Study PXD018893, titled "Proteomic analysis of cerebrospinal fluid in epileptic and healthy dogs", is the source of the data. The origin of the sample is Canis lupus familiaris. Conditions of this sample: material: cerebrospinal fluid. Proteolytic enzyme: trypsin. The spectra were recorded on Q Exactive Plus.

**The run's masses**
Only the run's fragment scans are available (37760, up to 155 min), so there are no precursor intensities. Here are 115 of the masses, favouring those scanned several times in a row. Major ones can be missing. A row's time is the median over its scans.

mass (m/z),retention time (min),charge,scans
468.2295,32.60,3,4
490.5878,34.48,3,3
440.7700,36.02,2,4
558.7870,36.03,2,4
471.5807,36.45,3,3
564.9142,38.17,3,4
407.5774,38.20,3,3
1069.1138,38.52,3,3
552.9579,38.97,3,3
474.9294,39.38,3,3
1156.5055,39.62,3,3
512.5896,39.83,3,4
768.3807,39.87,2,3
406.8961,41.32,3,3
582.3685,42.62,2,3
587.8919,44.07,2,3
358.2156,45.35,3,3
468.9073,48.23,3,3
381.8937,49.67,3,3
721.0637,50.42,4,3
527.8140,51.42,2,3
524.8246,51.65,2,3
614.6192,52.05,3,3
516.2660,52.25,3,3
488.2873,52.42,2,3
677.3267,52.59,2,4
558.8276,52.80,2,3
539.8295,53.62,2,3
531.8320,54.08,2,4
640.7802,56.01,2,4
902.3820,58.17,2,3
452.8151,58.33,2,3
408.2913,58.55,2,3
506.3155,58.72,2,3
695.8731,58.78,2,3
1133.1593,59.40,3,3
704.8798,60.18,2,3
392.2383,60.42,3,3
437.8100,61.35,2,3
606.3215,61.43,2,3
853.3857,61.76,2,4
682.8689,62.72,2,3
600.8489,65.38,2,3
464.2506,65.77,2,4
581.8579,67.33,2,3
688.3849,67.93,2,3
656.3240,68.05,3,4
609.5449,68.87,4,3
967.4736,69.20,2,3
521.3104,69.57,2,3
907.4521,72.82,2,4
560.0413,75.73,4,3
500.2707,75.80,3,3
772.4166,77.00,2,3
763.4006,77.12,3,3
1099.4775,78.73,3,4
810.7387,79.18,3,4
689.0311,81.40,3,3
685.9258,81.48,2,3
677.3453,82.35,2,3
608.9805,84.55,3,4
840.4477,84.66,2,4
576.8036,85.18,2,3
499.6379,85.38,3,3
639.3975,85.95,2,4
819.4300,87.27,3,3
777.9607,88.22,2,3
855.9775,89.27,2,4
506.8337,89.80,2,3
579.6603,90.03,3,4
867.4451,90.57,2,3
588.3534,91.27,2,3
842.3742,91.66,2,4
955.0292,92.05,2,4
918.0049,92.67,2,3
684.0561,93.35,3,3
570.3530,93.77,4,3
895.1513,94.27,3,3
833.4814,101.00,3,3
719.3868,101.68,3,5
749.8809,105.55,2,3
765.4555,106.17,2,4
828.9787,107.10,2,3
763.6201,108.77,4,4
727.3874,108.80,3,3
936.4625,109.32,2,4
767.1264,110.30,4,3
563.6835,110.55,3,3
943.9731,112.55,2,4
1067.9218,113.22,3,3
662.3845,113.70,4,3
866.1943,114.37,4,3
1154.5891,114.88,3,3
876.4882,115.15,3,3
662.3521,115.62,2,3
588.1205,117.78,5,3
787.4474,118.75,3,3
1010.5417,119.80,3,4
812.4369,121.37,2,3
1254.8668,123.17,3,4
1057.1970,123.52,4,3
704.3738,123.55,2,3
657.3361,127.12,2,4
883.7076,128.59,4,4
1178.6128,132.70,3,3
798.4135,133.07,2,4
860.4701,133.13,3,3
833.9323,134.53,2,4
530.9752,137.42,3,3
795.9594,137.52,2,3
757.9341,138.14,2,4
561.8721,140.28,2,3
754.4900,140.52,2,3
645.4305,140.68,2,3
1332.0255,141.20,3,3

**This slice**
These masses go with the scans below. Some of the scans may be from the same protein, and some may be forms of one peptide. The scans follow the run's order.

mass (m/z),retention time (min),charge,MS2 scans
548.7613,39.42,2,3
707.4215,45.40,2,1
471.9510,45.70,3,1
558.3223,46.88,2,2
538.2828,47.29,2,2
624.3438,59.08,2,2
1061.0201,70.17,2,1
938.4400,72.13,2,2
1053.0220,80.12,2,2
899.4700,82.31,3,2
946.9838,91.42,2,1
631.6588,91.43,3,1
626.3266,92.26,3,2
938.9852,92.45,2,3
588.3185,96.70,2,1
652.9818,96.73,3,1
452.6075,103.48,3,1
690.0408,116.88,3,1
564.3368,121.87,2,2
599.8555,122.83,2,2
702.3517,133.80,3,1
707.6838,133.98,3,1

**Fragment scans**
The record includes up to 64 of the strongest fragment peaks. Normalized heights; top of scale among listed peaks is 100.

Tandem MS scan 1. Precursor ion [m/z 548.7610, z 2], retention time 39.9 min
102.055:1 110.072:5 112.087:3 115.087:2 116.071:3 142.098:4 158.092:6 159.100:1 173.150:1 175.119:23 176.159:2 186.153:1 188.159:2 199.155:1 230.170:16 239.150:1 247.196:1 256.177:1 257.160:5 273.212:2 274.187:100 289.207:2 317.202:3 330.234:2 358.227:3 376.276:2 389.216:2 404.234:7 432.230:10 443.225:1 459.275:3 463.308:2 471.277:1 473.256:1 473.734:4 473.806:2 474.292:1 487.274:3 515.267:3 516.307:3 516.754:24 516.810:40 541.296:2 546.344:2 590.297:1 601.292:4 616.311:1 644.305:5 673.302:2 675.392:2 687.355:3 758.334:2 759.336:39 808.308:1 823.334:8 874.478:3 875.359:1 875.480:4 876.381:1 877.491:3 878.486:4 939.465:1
Ranking:
* [TMT6plex]-SDM[Oxidation]EDVR	confident
What each peak is:
* 102.055 = E immonium
* 112.087 = R-NH3 immonium
* 158.092 = y1-NH3
* 175.119 = y1
* 230.170 = intact tag
* 256.177 = y2-H2O
* 257.160 = y2-NH3
* 274.187 = y2
* 289.207 = a1
* 317.202 = b1
* 389.216 = y3
* 404.234 = a2
* 432.230 = b2
* 515.267 = b3-CH4SO
* 601.292 = y5-CH4SO
* 644.305 = b4-CH4SO
* 759.336 = b5-CH4SO
* 823.334 = b5

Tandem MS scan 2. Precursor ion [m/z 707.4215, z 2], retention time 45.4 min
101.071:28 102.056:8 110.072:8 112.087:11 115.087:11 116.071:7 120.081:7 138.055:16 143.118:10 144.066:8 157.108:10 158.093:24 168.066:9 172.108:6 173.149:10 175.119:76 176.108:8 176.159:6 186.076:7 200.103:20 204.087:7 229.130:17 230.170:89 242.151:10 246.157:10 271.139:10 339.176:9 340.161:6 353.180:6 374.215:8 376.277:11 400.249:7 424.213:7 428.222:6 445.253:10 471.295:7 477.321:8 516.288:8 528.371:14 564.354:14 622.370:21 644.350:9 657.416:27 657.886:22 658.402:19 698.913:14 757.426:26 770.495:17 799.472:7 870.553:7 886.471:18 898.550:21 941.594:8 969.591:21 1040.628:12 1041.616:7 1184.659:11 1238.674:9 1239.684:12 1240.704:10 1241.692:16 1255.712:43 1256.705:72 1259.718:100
Ranking:
* VAK[TMT6plex]ELQAAQAR	confident
What each peak is:
* 101.071 = Q immonium
* 102.056 = E immonium
* 112.087 = R-NH3 immonium
* 143.118 = a2
* 157.108 = y1-H2O
* 158.093 = y1-NH3
* 175.119 = y1
* 229.130 = y2-NH3
* 230.170 = intact tag
* 246.157 = y2
* 271.139 = int(QAA)
* 374.215 = y3
* 428.222 = y4-NH3
* 445.253 = y4
* 516.288 = y5
* 528.371 = b3
* 622.370 = y9++
* 644.350 = y6
* 657.416 = b4
* 657.886 = y10++
* 698.913 = p-NH3++
* 757.426 = y7
* 770.495 = b5
* 886.471 = y8
* 898.550 = b6
* 941.594 = a7
* 969.591 = b7
* 1040.628 = b8

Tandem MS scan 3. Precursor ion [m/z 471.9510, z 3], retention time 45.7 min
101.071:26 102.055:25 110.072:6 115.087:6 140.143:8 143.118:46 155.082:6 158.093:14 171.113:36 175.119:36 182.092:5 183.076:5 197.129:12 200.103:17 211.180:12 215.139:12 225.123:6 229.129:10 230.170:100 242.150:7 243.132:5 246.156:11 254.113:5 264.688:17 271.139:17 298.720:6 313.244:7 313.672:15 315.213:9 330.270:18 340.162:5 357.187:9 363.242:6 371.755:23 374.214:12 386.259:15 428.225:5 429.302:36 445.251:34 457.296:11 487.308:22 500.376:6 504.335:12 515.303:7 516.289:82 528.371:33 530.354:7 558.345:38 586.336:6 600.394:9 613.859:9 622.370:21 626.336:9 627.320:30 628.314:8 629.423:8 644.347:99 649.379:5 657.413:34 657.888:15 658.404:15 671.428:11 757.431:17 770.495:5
Same neutral mass as scan 2, in a different charge state and at about the same time. The peaks in common include scan 2's y2, y3, y4, y5, y6, y7, y9++ and y10++.
Ranking:
* VAK[TMT6plex]ELQAAQAR	confident
What each peak is:
* 101.071 = Q immonium
* 102.055 = E immonium
* 143.118 = a2
* 158.093 = y1-NH3
* 171.113 = b2
* 175.119 = y1
* 200.103 = int(QA)
* 215.139 = int(EL-CO)
* 225.123 = int(EL-H2O)
* 229.129 = y2-NH3
* 230.170 = intact tag
* 242.150 = int(LQ)
* 243.132 = int(EL)
* 246.156 = y2
* 264.688 = b3++
* 271.139 = int(QAA)
* 357.187 = y3-NH3
* 374.214 = y3
* 428.225 = y4-NH3
* 429.302 = int(AK[TMT6plex])
* 445.251 = y4
* 487.308 = int(K[TMT6plex]E)
* 500.376 = a3
* 516.289 = y5
* 528.371 = b3
* 558.345 = int(AK[TMT6plex]E)
* 600.394 = int(K[TMT6plex]EL)
* 613.859 = y9-NH3++
* 622.370 = y9++
* 627.320 = y6-NH3
* 629.423 = a4
* 644.347 = y6
* 649.379 = y10-NH3++
* 657.413 = b4
* 657.888 = y10++
* 671.428 = int(AK[TMT6plex]EL)
* 757.431 = y7
* 770.495 = b5

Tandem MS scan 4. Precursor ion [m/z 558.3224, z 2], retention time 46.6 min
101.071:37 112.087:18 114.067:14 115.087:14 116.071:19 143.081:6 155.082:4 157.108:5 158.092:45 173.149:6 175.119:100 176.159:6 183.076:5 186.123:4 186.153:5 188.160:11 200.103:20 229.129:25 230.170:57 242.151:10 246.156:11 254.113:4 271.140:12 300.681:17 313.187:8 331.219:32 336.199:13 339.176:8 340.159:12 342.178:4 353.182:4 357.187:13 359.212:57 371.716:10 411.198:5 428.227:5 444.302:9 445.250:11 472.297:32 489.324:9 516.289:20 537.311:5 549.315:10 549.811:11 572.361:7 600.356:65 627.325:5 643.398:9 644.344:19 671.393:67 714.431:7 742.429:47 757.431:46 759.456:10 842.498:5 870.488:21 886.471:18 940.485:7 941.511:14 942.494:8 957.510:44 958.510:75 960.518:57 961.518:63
Compared with scan 2, the neutral mass is about 298.20 Da lighter. Recurring here: scan 2's y1, y2, y4, y5, y6 and y7. Shifted by that mass: that scan's b4 to 359.212 (b1 here), b5 to 472.297 (b2 here), b6 to 600.356 (b3 here), b7 to 671.393 (b4 here), b8 to 742.429 (b5 here).
Ranking:
* [TMT6plex]-ELQAAQAR	confident
What each peak is:
* 101.071 = Q immonium
* 112.087 = R-NH3 immonium
* 115.087 = int(AA-CO)
* 143.081 = int(AA)
* 157.108 = y1-H2O
* 158.092 = y1-NH3
* 175.119 = y1
* 200.103 = int(QA)
* 229.129 = y2-NH3
* 230.170 = intact tag
* 242.151 = int(LQ)
* 246.156 = y2
* 271.140 = int(QAA)
* 313.187 = int(LQA)
* 331.219 = a1
* 342.178 = int(AAQA)
* 357.187 = y3-NH3
* 359.212 = b1
* 428.227 = y4-NH3
* 444.302 = a2
* 445.250 = y4
* 472.297 = b2
* 516.289 = y5
* 549.315 = p-H2O++
* 549.811 = p-NH3++
* 572.361 = a3
* 600.356 = b3
* 627.325 = y6-NH3
* 643.398 = a4
* 644.344 = y6
* 671.393 = b4
* 714.431 = a5
* 742.429 = b5
* 757.431 = y7
* 842.498 = a6
* 870.488 = b6

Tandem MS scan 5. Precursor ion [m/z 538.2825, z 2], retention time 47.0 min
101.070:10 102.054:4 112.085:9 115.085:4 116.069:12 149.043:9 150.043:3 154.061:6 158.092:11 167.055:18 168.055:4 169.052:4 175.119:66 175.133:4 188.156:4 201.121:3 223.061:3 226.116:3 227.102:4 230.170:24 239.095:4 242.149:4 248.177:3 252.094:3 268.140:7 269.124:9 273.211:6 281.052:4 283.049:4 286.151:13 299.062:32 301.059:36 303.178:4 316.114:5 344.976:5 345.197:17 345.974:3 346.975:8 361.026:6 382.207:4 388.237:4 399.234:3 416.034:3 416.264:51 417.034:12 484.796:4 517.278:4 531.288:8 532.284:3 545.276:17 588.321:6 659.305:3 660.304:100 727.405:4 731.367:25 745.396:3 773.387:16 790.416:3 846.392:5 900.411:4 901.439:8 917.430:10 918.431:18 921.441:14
Ranking:
* [TMT6plex]-DAEDLQR	fairly confident
What each peak is:
* 101.070 = Q immonium
* 102.054 = E immonium
* 112.085 = R-NH3 immonium
* 158.092 = y1-NH3
* 175.119 = y1
* 230.170 = intact tag
* 242.149 = int(LQ)
* 286.151 = y2-NH3
* 303.178 = y2
* 316.114 = int(AED)
* 345.197 = b1
* 388.237 = a2
* 399.234 = y3-NH3
* 416.264 = y3
* 517.278 = a3
* 531.288 = y4
* 545.276 = b3
* 660.304 = b4
* 731.367 = y6
* 745.396 = a5
* 773.387 = b5
* 901.439 = b6

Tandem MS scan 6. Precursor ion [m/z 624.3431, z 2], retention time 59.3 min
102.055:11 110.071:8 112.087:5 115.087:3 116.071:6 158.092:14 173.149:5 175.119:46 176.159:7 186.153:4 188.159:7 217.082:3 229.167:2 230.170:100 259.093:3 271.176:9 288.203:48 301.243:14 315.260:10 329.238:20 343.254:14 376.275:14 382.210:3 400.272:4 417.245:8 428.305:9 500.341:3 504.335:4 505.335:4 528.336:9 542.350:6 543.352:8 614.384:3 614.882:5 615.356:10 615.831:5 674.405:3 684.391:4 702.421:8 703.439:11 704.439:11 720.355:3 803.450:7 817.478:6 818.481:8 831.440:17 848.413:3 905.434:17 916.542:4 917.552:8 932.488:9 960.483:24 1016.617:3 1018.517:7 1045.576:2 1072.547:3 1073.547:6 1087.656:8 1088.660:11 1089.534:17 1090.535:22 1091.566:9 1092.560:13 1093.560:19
Ranking:
* [TMT6plex]-LGQSSEELR	confident
What each peak is:
* 102.055 = E immonium
* 112.087 = R-NH3 immonium
* 158.092 = y1-NH3
* 175.119 = y1
* 230.170 = intact tag
* 271.176 = y2-NH3
* 288.203 = y2
* 315.260 = a1
* 343.254 = b1
* 400.272 = b2
* 417.245 = y3
* 500.341 = a3
* 528.336 = b3
* 615.356 = b4
* 615.831 = p-NH3++
* 684.391 = b5-H2O
* 720.355 = y6
* 803.450 = a6
* 831.440 = b6
* 848.413 = y7
* 905.434 = y8
* 932.488 = a7
* 960.483 = b7
* 1045.576 = a8
* 1073.547 = b8

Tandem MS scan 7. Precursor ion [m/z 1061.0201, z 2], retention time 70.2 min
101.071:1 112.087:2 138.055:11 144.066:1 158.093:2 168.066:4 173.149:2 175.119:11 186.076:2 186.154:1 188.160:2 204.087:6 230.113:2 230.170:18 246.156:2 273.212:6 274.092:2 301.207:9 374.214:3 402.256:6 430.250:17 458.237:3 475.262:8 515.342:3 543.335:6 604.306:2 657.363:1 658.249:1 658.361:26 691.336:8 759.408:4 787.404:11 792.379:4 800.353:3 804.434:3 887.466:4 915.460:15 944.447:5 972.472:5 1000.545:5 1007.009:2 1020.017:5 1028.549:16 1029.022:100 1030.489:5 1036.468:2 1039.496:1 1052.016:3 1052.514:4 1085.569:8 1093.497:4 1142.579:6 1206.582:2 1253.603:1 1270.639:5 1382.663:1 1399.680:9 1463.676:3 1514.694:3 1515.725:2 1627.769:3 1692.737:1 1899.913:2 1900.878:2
Ranking:
* [TMT6plex]-AELDEQLGPM[Oxidation]TSETQAR	confident
What each peak is:
* 101.071 = Q immonium
* 112.087 = R-NH3 immonium
* 158.093 = y1-NH3
* 175.119 = y1
* 230.113 = int(TQ)
* 230.170 = intact tag
* 246.156 = y2
* 273.212 = a1
* 301.207 = b1
* 374.214 = y3
* 402.256 = a2
* 430.250 = b2
* 458.237 = y4-NH3
* 475.262 = y4
* 515.342 = a3
* 543.335 = b3
* 604.306 = y5
* 658.361 = b4
* 691.336 = y6
* 759.408 = a5
* 787.404 = b5
* 792.379 = y7
* 887.466 = a6
* 915.460 = b6
* 972.472 = y9-CH4SO
* 1000.545 = a7
* 1028.549 = b7
* 1029.022 = p-CH4SO++
* 1036.468 = y9
* 1052.016 = p-H2O++
* 1052.514 = p-NH3++
* 1085.569 = b8
* 1093.497 = y10
* 1142.579 = y11-CH4SO
* 1206.582 = y11
* 1270.639 = y12-CH4SO
* 1399.680 = y13-CH4SO
* 1463.676 = y13

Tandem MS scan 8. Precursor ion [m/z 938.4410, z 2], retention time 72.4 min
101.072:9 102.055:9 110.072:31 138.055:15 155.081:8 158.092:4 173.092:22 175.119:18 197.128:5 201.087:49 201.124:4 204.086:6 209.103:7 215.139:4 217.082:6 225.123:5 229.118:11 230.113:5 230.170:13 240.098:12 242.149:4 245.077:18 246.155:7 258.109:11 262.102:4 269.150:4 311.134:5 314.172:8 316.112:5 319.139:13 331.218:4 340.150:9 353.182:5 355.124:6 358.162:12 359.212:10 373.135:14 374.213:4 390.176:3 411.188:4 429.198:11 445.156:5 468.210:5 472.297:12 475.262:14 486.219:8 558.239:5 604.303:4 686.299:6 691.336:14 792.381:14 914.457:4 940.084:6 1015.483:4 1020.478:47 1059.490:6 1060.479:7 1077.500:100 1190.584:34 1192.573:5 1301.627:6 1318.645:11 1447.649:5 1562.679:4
Against scan 7, this peptide measures about 245.16 Da lighter. Recurring here: that scan's y1, y2, y3, y4, y5, y6 and y7.
Ranking:
* AELDEQLGPMTSETQAR	confident
What each peak is:
* 101.072 = Q immonium
* 102.055 = E immonium
* 155.081 = int(GP)
* 158.092 = y1-NH3
* 173.092 = a2
* 175.119 = y1
* 201.087 = b2
* 201.124 = int(LD-CO)
* 217.082 = int(SE)
* 229.118 = int(LD)
* 230.113 = int(TQ)
* 240.098 = int(EQ-H2O)
* 242.149 = int(QL)
* 245.077 = int(DE)
* 246.155 = y2
* 258.109 = int(EQ)
* 314.172 = b3
* 340.150 = int(ELD-H2O)
* 355.124 = int(DEQ-H2O)
* 358.162 = int(ELD)
* 373.135 = int(DEQ)
* 374.213 = y3
* 411.188 = b4-H2O
* 429.198 = b4
* 475.262 = y4
* 486.219 = int(LDEQ)
* 558.239 = b5
* 604.303 = y5
* 686.299 = b6
* 691.336 = y6
* 792.381 = y7
* 1020.478 = y9
* 1059.490 = y10-H2O
* 1060.479 = y10-NH3
* 1077.500 = y10
* 1190.584 = y11
* 1301.627 = y12-NH3
* 1318.645 = y12

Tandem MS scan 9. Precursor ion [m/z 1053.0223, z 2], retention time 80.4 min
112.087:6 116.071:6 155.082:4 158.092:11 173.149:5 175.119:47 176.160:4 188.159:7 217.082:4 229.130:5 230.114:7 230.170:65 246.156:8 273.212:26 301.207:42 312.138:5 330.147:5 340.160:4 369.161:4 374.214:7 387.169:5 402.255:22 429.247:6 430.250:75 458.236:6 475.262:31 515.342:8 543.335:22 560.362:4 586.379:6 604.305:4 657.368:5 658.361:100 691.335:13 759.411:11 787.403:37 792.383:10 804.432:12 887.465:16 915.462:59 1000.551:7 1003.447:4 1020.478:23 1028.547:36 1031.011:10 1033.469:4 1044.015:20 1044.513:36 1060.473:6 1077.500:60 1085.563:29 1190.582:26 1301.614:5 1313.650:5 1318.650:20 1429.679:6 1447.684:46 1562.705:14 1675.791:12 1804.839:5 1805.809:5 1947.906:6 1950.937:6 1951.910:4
Against scan 8, the neutral mass is about 229.16 Da heavier. Recurring here: scan 8's y4, y5, y6, y7, y9, y10, y11 and y12. Moved by the same mass: that scan's b2 to 430.250, b3 to 543.335, b4 to 658.361, b5 to 787.403, b6 to 915.462.
Ranking:
* [TMT6plex]-AELDEQLGPMTSETQAR	confident
What each peak is:
* 112.087 = R-NH3 immonium
* 155.082 = int(GP)
* 158.092 = y1-NH3
* 175.119 = y1
* 217.082 = int(SE)
* 229.130 = y2-NH3
* 230.114 = int(TQ)
* 230.170 = intact tag
* 246.156 = y2
* 273.212 = a1
* 301.207 = b1
* 312.138 = int(PMT-H2O)
* 330.147 = int(PMT)
* 374.214 = y3
* 387.169 = int(GPMT)
* 402.255 = a2
* 430.250 = b2
* 458.236 = y4-NH3
* 475.262 = y4
* 515.342 = a3
* 543.335 = b3
* 604.305 = y5
* 658.361 = b4
* 691.335 = y6
* 759.411 = a5
* 787.403 = b5
* 792.383 = y7
* 887.465 = a6
* 915.462 = b6
* 1000.551 = a7
* 1003.447 = y9-NH3
* 1020.478 = y9
* 1028.547 = b7
* 1044.015 = p-H2O++
* 1044.513 = p-NH3++
* 1060.473 = y10-NH3
* 1077.500 = y10
* 1085.563 = b8
* 1190.582 = y11
* 1301.614 = y12-NH3
* 1313.650 = b10
* 1318.650 = y12
* 1429.679 = y13-H2O
* 1447.684 = y13
* 1562.705 = y14
* 1675.791 = y15
* 1804.839 = y16

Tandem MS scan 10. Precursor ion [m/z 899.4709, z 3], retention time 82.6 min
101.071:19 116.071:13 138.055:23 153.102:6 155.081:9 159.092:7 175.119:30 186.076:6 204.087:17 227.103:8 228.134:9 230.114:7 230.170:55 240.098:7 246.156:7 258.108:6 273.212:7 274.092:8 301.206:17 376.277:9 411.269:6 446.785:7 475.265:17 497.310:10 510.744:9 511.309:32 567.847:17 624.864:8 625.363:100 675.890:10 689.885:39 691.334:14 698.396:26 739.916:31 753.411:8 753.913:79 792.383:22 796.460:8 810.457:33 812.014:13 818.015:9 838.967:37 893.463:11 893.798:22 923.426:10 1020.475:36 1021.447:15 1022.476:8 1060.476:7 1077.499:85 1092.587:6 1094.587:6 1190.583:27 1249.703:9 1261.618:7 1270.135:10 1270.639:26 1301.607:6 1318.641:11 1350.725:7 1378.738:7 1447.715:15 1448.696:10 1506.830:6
Against scan 9, the neutral mass is about 591.36 Da heavier. Shared peaks include scan 9's y2, y4, y6, y7, y9, y10, y11 and y12. Shifted by that mass: scan 9's b6 to 1506.830 (b9 here).
Ranking:
* [TMT6plex]-AYK[TMT6plex]AELDEQLGPMTSETQAR	confident
What each peak is:
* 101.071 = Q immonium
* 155.081 = int(GP)
* 175.119 = y1
* 230.114 = int(TQ)
* 230.170 = intact tag
* 240.098 = int(EQ-H2O)
* 246.156 = y2
* 258.108 = int(EQ)
* 273.212 = a1
* 301.206 = b1
* 411.269 = b3++
* 446.785 = b4++
* 475.265 = y4
* 510.744 = y9++
* 511.309 = b5++
* 567.847 = b6++
* 625.363 = b7++
* 689.885 = b8++
* 691.334 = y6
* 753.913 = b9++
* 792.383 = y7
* 810.457 = b10++
* 838.967 = b11++
* 893.463 = p-H2O+++
* 893.798 = p-NH3+++
* 923.426 = y8
* 1020.475 = y9
* 1060.476 = y10-NH3
* 1077.499 = y10
* 1190.583 = y11
* 1301.607 = y12-NH3
* 1318.641 = y12
* 1506.830 = b9

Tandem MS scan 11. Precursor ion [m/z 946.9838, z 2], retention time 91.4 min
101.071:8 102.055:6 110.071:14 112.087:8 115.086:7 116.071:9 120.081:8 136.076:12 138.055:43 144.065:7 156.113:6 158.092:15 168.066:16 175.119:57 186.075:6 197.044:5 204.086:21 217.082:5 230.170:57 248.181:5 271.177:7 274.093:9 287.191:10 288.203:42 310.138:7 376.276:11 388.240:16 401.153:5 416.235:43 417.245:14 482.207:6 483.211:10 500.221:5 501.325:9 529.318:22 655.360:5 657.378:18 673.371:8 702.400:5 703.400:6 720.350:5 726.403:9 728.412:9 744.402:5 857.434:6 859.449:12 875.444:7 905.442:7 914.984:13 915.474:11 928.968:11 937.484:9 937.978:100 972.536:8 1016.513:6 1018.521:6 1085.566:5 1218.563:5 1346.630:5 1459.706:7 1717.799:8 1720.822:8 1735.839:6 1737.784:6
Against scan 6, this peptide measures about 645.28 Da heavier. The peaks in common include scan 6's y1, y2, y3, y6 and y8.
Ranking:
* [TMT6plex]-GELQAM[Oxidation]LGQSSEELR	confident
What each peak is:
* 101.071 = Q immonium
* 102.055 = E immonium
* 112.087 = R-NH3 immonium
* 158.092 = y1-NH3
* 175.119 = y1
* 217.082 = int(SE)
* 230.170 = intact tag
* 271.177 = y2-NH3
* 287.191 = b1
* 288.203 = y2
* 388.240 = a2
* 416.235 = b2
* 417.245 = y3
* 501.325 = a3
* 529.318 = b3
* 657.378 = b4
* 720.350 = y6
* 728.412 = b5
* 857.434 = b6-H2O
* 875.444 = b6
* 905.442 = y8
* 914.984 = p-CH4SO++
* 937.978 = p-H2O++
* 1018.521 = y9
* 1218.563 = y11-H2O
* 1346.630 = y12-H2O
* 1459.706 = b12-NH3

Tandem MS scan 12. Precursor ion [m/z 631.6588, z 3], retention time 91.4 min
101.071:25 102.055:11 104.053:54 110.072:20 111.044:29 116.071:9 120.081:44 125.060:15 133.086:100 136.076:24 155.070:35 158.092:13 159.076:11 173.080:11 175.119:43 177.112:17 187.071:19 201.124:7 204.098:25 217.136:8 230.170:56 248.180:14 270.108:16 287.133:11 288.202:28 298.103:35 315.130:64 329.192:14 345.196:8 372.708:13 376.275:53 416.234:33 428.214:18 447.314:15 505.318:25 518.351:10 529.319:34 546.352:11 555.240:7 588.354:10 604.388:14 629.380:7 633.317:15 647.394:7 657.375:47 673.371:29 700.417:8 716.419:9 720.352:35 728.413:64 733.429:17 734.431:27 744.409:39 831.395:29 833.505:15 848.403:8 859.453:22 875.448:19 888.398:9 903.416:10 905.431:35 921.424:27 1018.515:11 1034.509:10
The same neutral mass as scan 11, at another charge and at about the same time. Shared peaks include that scan's b4, b5, b6, y1, y2, y6, y8 and y9.
Ranking:
* [TMT6plex]-GELQAM[Oxidation]LGQSSEELR	confident
What each peak is:
* 101.071 = Q immonium
* 102.055 = E immonium
* 104.053 = M immonium
* 158.092 = y1-NH3
* 175.119 = y1
* 230.170 = intact tag
* 288.202 = y2
* 416.234 = b2
* 529.319 = b3
* 629.380 = a4
* 633.317 = y5
* 657.375 = b4
* 700.417 = a5
* 720.352 = y6
* 728.413 = b5
* 848.403 = y7
* 875.448 = b6
* 888.398 = y8-NH3
* 905.431 = y8
* 1018.515 = y9

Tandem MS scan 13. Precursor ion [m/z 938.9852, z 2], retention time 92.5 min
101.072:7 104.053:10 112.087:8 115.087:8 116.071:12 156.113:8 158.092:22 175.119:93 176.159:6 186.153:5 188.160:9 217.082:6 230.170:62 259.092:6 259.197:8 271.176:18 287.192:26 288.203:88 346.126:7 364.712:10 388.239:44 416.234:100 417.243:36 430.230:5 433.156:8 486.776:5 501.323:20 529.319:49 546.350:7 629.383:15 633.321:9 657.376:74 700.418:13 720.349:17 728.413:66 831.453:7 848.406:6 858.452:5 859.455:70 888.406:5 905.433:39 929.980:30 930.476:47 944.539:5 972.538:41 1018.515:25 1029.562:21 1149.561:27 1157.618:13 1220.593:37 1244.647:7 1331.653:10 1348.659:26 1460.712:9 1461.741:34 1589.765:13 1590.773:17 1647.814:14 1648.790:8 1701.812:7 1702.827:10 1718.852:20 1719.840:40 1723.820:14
Compared with scan 11, this peptide measures about 16.00 Da lighter. Shared peaks include scan 11's b4, b5, y1, y2, y3, y6, y8 and y9. Moved by the same mass: scan 11's b6 to 859.455.
Ranking:
* [TMT6plex]-GELQAMLGQSSEELR	confident
What each peak is:
* 101.072 = Q immonium
* 104.053 = M immonium
* 112.087 = R-NH3 immonium
* 158.092 = y1-NH3
* 175.119 = y1
* 217.082 = int(SE)
* 230.170 = intact tag
* 259.092 = int(EE)
* 259.197 = a1
* 271.176 = y2-NH3
* 287.192 = b1
* 288.203 = y2
* 346.126 = int(SEE)
* 388.239 = a2
* 416.234 = b2
* 417.243 = y3
* 433.156 = int(SSEE)
* 501.323 = a3
* 529.319 = b3
* 629.383 = a4
* 633.321 = y5
* 657.376 = b4
* 700.418 = a5
* 720.349 = y6
* 728.413 = b5
* 831.453 = a6
* 848.406 = y7
* 859.455 = b6
* 888.406 = y8-NH3
* 905.433 = y8
* 929.980 = p-H2O++
* 930.476 = p-NH3++
* 944.539 = a7
* 972.538 = b7
* 1018.515 = y9
* 1029.562 = b8
* 1149.561 = y10
* 1157.618 = b9
* 1220.593 = y11
* 1244.647 = b10
* 1348.659 = y12
* 1460.712 = b12
* 1461.741 = y13
* 1589.765 = b13
* 1590.773 = y14

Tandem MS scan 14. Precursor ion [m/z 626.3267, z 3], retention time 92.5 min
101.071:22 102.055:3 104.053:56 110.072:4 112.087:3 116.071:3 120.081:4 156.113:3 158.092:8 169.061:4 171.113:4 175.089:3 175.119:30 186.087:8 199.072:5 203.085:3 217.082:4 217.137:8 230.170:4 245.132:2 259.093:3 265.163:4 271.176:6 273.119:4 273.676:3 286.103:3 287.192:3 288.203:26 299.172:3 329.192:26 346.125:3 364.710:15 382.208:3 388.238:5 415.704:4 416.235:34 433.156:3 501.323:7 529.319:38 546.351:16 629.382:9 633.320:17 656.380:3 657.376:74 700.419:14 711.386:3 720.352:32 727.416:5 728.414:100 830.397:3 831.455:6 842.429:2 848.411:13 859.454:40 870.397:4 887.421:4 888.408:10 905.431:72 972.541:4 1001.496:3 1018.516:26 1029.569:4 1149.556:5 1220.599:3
The same neutral mass as scan 13, at another charge and at about the same time. Recurring here: that scan's y2, y5, y6, y7, y8, y9, y10 and y11.
Ranking:
* [TMT6plex]-GELQAMLGQSSEELR	confident
What each peak is:
* 101.071 = Q immonium
* 102.055 = E immonium
* 104.053 = M immonium
* 112.087 = R-NH3 immonium
* 158.092 = y1-NH3
* 171.113 = int(LG)
* 175.089 = int(AM-CO)
* 175.119 = y1
* 186.087 = int(GQ)
* 199.072 = int(SE-H2O)
* 203.085 = int(AM)
* 217.082 = int(SE)
* 217.137 = int(ML-CO)
* 230.170 = intact tag
* 245.132 = int(ML)
* 259.093 = int(EE)
* 271.176 = y2-NH3
* 273.119 = int(GQS)
* 287.192 = b1
* 288.203 = y2
* 299.172 = int(LGQ)
* 346.125 = int(SEE)
* 388.238 = a2
* 415.704 = y7-H2O++
* 416.235 = b2
* 433.156 = int(SSEE)
* 501.323 = a3
* 529.319 = b3
* 629.382 = a4
* 633.320 = y5
* 657.376 = b4
* 700.419 = a5
* 711.386 = b5-NH3
* 720.352 = y6
* 728.414 = b5
* 830.397 = y7-H2O
* 831.455 = a6
* 842.429 = b6-NH3
* 848.411 = y7
* 859.454 = b6
* 887.421 = y8-H2O
* 888.408 = y8-NH3
* 905.431 = y8
* 972.541 = b7
* 1001.496 = y9-NH3
* 1018.516 = y9
* 1029.569 = b8
* 1149.556 = y10
* 1220.599 = y11

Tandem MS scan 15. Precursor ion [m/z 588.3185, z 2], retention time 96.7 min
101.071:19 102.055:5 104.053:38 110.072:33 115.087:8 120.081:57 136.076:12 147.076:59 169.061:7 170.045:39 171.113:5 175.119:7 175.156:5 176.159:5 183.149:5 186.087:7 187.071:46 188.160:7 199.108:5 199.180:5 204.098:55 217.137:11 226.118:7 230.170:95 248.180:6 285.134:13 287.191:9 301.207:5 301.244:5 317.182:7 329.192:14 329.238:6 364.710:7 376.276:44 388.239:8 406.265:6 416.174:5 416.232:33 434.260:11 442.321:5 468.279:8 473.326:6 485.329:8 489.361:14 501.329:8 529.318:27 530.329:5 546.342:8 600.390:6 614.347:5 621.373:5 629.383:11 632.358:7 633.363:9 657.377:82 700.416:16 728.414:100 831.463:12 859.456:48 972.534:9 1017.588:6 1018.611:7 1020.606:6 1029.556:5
Relative to scan 13, the neutral mass is about 701.33 Da lighter. Shared peaks include that scan's b1, b2, b3, b4, b5, b6, b7 and b8. Moved by the same mass: scan 13's y7 to 147.076 (y1 here), y8 to 204.098 (y2 here), y9 to 317.182 (y3 here).
Ranking:
* [TMT6plex]-GELQAMLGQ	confident
What each peak is:
* 101.071 = Q immonium
* 102.055 = E immonium
* 104.053 = M immonium
* 147.076 = y1
* 171.113 = int(LG)
* 186.087 = y2-H2O
* 187.071 = y2-NH3
* 204.098 = y2
* 230.170 = intact tag
* 287.191 = b1
* 317.182 = y3
* 388.239 = a2
* 416.232 = b2
* 501.329 = a3
* 529.318 = b3
* 629.383 = a4
* 657.377 = b4
* 700.416 = a5
* 728.414 = b5
* 831.463 = a6
* 859.456 = b6
* 972.534 = b7
* 1029.556 = b8

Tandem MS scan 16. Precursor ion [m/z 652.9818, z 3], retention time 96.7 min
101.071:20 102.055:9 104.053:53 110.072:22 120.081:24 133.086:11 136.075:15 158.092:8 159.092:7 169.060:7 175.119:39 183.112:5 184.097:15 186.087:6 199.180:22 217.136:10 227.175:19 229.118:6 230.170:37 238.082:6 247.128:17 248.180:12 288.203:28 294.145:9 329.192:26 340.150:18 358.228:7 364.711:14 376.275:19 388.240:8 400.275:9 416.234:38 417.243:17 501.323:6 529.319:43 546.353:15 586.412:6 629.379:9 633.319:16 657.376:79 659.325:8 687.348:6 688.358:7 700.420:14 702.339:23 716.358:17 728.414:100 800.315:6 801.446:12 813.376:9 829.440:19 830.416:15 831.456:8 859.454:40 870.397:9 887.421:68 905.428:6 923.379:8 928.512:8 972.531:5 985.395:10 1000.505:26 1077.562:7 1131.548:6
Against scan 14, this peptide measures about 79.97 Da heavier. The peaks in common include that scan's b3, b4, b5, b6, b7, y1, y2 and y5. Shifted by that mass: that scan's y6 to 800.315, y8 to 985.395.
Ranking:
* [TMT6plex]-GELQAMLGQS[Phospho]SEELR	confident
What each peak is:
* 101.071 = Q immonium
* 102.055 = E immonium
* 104.053 = M immonium
* 158.092 = y1-NH3
* 175.119 = y1
* 186.087 = int(GQ)
* 230.170 = intact tag
* 288.203 = y2
* 388.240 = a2
* 416.234 = b2
* 417.243 = y3
* 501.323 = a3
* 529.319 = b3
* 629.379 = a4
* 633.319 = y5
* 657.376 = b4
* 700.420 = a5
* 702.339 = y6-H3PO4
* 728.414 = b5
* 800.315 = y6
* 831.456 = a6
* 859.454 = b6
* 887.421 = y8-H3PO4
* 972.531 = b7
* 985.395 = y8
* 1000.505 = y9-H3PO4
* 1131.548 = y10-H3PO4

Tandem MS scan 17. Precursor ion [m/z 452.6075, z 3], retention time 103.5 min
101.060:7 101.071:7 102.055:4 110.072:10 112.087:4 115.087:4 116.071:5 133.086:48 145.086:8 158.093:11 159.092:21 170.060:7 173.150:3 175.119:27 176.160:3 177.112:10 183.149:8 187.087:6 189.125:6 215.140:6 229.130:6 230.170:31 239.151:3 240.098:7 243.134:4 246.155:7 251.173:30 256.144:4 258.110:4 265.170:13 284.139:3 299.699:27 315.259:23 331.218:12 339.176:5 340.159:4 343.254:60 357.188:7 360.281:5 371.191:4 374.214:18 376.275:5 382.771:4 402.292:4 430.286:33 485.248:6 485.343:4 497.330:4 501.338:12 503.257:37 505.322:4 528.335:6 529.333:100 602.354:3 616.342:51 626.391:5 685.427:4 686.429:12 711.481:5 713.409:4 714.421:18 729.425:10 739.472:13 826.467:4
Ranking:
* [TMT6plex]-LWPLLEQAR as its M+1 isotope	confident
What each peak is:
* 101.071 = Q immonium
* 102.055 = E immonium
* 112.087 = R-NH3 immonium
* 158.093 = y1-NH3
* 159.092 = W immonium
* 175.119 = y1
* 215.140 = int(LE-CO)
* 229.130 = y2-NH3
* 230.170 = intact tag
* 240.098 = int(EQ-H2O)
* 243.134 = int(LE)
* 246.155 = y2
* 256.144 = int(WP-CO)
* 258.110 = int(EQ)
* 284.139 = int(WP)
* 315.259 = a1
* 343.254 = b1
* 357.188 = y3-NH3
* 371.191 = int(LEQ)
* 374.214 = y3
* 485.248 = y4-H2O
* 501.338 = a2
* 503.257 = y4
* 529.333 = b2
* 616.342 = y5
* 626.391 = b3
* 729.425 = y6
* 739.472 = b4

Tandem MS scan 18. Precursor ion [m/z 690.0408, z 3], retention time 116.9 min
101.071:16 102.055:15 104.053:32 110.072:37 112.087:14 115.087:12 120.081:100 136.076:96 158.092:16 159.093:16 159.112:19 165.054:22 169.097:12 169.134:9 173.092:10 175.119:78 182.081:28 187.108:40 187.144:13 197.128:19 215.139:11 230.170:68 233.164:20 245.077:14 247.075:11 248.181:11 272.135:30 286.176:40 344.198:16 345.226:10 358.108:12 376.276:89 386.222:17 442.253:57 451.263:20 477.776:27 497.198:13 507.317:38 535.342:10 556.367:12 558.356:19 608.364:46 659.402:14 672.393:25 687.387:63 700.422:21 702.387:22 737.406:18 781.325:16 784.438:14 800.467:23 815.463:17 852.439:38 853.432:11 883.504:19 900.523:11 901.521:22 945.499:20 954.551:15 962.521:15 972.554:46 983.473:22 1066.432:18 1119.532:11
Ranking:
* [TMT6plex]-VTQELTALMDETMK[TMT6plex]	confident
What each peak is:
* 101.071 = Q immonium
* 102.055 = E immonium
* 104.053 = M immonium
* 230.170 = intact tag
* 286.176 = int(LTA)
* 376.276 = y1
* 507.317 = y2
* 608.364 = y3
* 687.387 = b4
* 737.406 = y4
* 800.467 = b5
* 852.439 = y5
* 883.504 = b6-H2O
* 901.521 = b6
* 954.551 = b7-H2O
* 972.554 = b7
* 983.473 = y6

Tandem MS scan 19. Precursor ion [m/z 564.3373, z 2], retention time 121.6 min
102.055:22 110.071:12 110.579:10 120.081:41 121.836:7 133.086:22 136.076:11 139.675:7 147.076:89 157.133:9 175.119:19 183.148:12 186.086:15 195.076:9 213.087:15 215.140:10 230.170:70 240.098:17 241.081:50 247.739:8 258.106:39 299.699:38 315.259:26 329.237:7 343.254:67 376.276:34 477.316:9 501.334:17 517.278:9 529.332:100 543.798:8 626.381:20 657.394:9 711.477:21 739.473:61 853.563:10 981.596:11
Ranking:
* [TMT6plex]-LWPLLEQ	fairly confident
What each peak is:
* 102.055 = E immonium
* 147.076 = y1
* 230.170 = intact tag
* 258.106 = y2-H2O
* 315.259 = a1
* 343.254 = b1
* 501.334 = a2
* 529.332 = b2
* 626.381 = b3
* 711.477 = a4
* 739.473 = b4
* 981.596 = b6

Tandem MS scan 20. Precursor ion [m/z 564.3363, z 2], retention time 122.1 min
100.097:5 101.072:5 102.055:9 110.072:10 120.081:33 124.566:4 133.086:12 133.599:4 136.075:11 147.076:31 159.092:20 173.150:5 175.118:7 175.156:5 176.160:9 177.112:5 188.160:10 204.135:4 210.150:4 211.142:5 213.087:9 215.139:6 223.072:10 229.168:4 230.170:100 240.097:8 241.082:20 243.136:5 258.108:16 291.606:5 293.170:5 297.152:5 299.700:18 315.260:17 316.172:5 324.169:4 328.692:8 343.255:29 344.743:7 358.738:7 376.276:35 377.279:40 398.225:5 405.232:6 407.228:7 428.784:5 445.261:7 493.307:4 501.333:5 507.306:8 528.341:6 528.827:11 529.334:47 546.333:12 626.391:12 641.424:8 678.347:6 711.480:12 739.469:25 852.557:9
The same precursor as scan 19. The peaks in common include scan 19's b1, b2, b3, b4 and y1.
Ranking:
* [TMT6plex]-LWPLLEQ	confident
What each peak is:
* 101.072 = Q immonium
* 102.055 = E immonium
* 147.076 = y1
* 159.092 = W immonium
* 230.170 = intact tag
* 258.108 = y2-H2O
* 315.260 = a1
* 343.255 = b1
* 501.333 = a2
* 529.334 = b2
* 626.391 = b3
* 711.480 = a4
* 739.469 = b4
* 852.557 = b5

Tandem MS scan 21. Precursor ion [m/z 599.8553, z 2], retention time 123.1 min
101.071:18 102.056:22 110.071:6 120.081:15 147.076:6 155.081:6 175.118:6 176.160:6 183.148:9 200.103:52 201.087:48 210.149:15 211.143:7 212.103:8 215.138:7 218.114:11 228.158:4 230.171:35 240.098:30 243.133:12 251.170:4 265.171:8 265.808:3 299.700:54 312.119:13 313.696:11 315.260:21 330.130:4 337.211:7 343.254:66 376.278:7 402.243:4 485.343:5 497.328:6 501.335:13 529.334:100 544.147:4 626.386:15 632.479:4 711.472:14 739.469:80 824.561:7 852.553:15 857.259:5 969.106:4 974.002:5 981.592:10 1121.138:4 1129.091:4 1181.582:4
Relative to scan 19, this peptide measures about 71.04 Da heavier. Recurring here: scan 19's b1, b2, b3, b4 and b6. Shifted by that mass: that scan's y1 to 218.114 (y2 here).
Ranking:
* [TMT6plex]-LWPLLEQA	confident
What each peak is:
* 101.071 = Q immonium
* 102.056 = E immonium
* 183.148 = int(PL-CO)
* 200.103 = y2-H2O
* 201.087 = y2-NH3
* 211.143 = int(PL)
* 215.138 = int(LE-CO)
* 218.114 = y2
* 230.171 = intact tag
* 243.133 = int(LE)
* 315.260 = a1
* 330.130 = y3-NH3
* 343.254 = b1
* 501.335 = a2
* 529.334 = b2
* 626.386 = b3
* 711.472 = a4
* 739.469 = b4
* 824.561 = a5
* 852.553 = b5
* 981.592 = b6

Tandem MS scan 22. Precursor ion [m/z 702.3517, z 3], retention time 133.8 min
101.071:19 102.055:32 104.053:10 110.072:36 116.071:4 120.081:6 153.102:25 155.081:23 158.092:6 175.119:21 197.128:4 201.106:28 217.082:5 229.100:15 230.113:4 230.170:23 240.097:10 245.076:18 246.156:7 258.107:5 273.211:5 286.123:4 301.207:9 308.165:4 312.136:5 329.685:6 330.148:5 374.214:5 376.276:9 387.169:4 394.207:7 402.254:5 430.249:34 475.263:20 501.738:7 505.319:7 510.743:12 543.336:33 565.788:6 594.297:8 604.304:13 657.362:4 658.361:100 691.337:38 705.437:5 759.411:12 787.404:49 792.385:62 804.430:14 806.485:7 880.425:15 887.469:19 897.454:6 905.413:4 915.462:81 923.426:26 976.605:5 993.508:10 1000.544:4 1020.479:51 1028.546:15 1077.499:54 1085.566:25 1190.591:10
The same neutral mass as scan 9, in a different charge state, but 53 min later. Recurring here: scan 9's y3, y4, y5, y6, y7, y9, y10 and y11.
Ranking:
* [TMT6plex]-AELDEQLGPMTSETQAR	confident
What each peak is:
* 101.071 = Q immonium
* 102.055 = E immonium
* 104.053 = M immonium
* 155.081 = int(GP)
* 158.092 = y1-NH3
* 175.119 = y1
* 201.106 = int(PM-CO)
* 217.082 = int(SE)
* 229.100 = int(PM)
* 230.113 = int(TQ)
* 230.170 = intact tag
* 240.097 = int(EQ-H2O)
* 245.076 = int(DE)
* 246.156 = y2
* 258.107 = int(EQ)
* 273.211 = a1
* 286.123 = int(GPM)
* 301.207 = b1
* 312.136 = int(PMT-H2O)
* 330.148 = int(PMT)
* 374.214 = y3
* 387.169 = int(GPMT)
* 402.254 = a2
* 430.249 = b2
* 475.263 = y4
* 501.738 = y9-H2O++
* 510.743 = y9++
* 543.336 = b3
* 604.304 = y5
* 658.361 = b4
* 691.337 = y6
* 759.411 = a5
* 787.404 = b5
* 792.385 = y7
* 887.469 = a6
* 897.454 = b6-H2O
* 905.413 = y8-H2O
* 915.462 = b6
* 923.426 = y8
* 1020.479 = y9
* 1028.546 = b7
* 1077.499 = y10
* 1085.566 = b8
* 1190.591 = y11

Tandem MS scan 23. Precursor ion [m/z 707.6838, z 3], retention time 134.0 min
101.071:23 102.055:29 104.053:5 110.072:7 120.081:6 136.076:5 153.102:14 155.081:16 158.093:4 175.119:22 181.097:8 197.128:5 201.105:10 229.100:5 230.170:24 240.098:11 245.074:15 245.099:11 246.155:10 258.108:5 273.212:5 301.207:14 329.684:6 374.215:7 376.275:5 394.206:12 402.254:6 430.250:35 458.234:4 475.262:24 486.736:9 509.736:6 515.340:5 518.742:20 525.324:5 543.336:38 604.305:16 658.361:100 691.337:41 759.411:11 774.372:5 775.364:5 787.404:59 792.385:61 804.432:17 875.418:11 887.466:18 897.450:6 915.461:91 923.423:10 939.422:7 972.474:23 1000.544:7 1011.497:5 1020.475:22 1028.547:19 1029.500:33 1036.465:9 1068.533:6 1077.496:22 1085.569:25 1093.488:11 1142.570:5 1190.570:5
The same neutral mass as scan 7, at another charge, but 64 min later. The peaks in common include that scan's y2, y3, y4, y5, y6, y7, y9 and y10.
Ranking:
* [TMT6plex]-AELDEQLGPM[Oxidation]TSETQAR	fairly confident
What each peak is:
* 101.071 = Q immonium
* 102.055 = E immonium
* 104.053 = M immonium
* 155.081 = int(GP)
* 158.093 = y1-NH3
* 175.119 = y1
* 230.170 = intact tag
* 240.098 = int(EQ-H2O)
* 246.155 = y2
* 258.108 = int(EQ)
* 273.212 = a1
* 301.207 = b1
* 374.215 = y3
* 402.254 = a2
* 430.250 = b2
* 458.234 = y4-NH3
* 475.262 = y4
* 509.736 = y9-H2O++
* 515.340 = a3
* 518.742 = y9++
* 525.324 = b3-H2O
* 543.336 = b3
* 604.305 = y5
* 658.361 = b4
* 691.337 = y6
* 759.411 = a5
* 774.372 = y7-H2O
* 775.364 = y7-NH3
* 787.404 = b5
* 792.385 = y7
* 875.418 = y8-CH4SO
* 887.466 = a6
* 897.450 = b6-H2O
* 915.461 = b6
* 939.422 = y8
* 972.474 = y9-CH4SO
* 1000.544 = a7
* 1028.547 = b7
* 1029.500 = y10-CH4SO
* 1036.465 = y9
* 1068.533 = b8-NH3
* 1085.569 = b8
* 1093.488 = y10

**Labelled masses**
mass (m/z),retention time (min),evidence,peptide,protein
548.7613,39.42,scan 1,[TMT6plex]-SDM[Oxidation]EDVR,APOE
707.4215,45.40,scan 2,VAK[TMT6plex]ELQAAQAR,APOE
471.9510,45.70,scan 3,VAK[TMT6plex]ELQAAQAR,APOE
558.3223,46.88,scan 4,[TMT6plex]-ELQAAQAR,APOE
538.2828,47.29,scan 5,[TMT6plex]-DAEDLQR,APOE
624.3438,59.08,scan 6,[TMT6plex]-LGQSSEELR,APOE
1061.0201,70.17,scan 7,[TMT6plex]-AELDEQLGPM[Oxidation]TSETQAR,APOE
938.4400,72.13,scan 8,AELDEQLGPMTSETQAR,APOE
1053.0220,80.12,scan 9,[TMT6plex]-AELDEQLGPMTSETQAR,APOE
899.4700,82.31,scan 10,[TMT6plex]-AYK[TMT6plex]AELDEQLGPMTSETQAR,APOE
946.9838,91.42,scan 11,[TMT6plex]-GELQAM[Oxidation]LGQSSEELR,APOE
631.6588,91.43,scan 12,[TMT6plex]-GELQAM[Oxidation]LGQSSEELR,APOE
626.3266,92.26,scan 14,[TMT6plex]-GELQAMLGQSSEELR,APOE
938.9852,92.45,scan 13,[TMT6plex]-GELQAMLGQSSEELR,APOE
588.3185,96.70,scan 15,[TMT6plex]-GELQAMLGQ,APOE
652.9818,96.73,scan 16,[TMT6plex]-GELQAMLGQS[Phospho]SEELR,APOE
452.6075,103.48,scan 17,[TMT6plex]-LWPLLEQAR as its M+1 isotope,APOE
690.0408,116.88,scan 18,[TMT6plex]-VTQELTALMDETMK[TMT6plex],APOE
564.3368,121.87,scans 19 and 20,[TMT6plex]-LWPLLEQ,APOE
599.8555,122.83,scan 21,[TMT6plex]-LWPLLEQA,APOE
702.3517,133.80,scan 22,[TMT6plex]-AELDEQLGPMTSETQAR,APOE
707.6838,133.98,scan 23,[TMT6plex]-AELDEQLGPM[Oxidation]TSETQAR,APOE

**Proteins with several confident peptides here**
- Scans 1, 2, 3, 4, 5, 6, 7, 8, 9, 10, 11, 12, 13, 14, 15, 16, 17, 18, 19, 20, 21, 22 and 23: 13 peptides of Apolipoprotein E (APOE, P18649). These scans cover residues 80-93, 97-127, 130-136, 144-158, 175-181 and 205-213 of its 323 residues.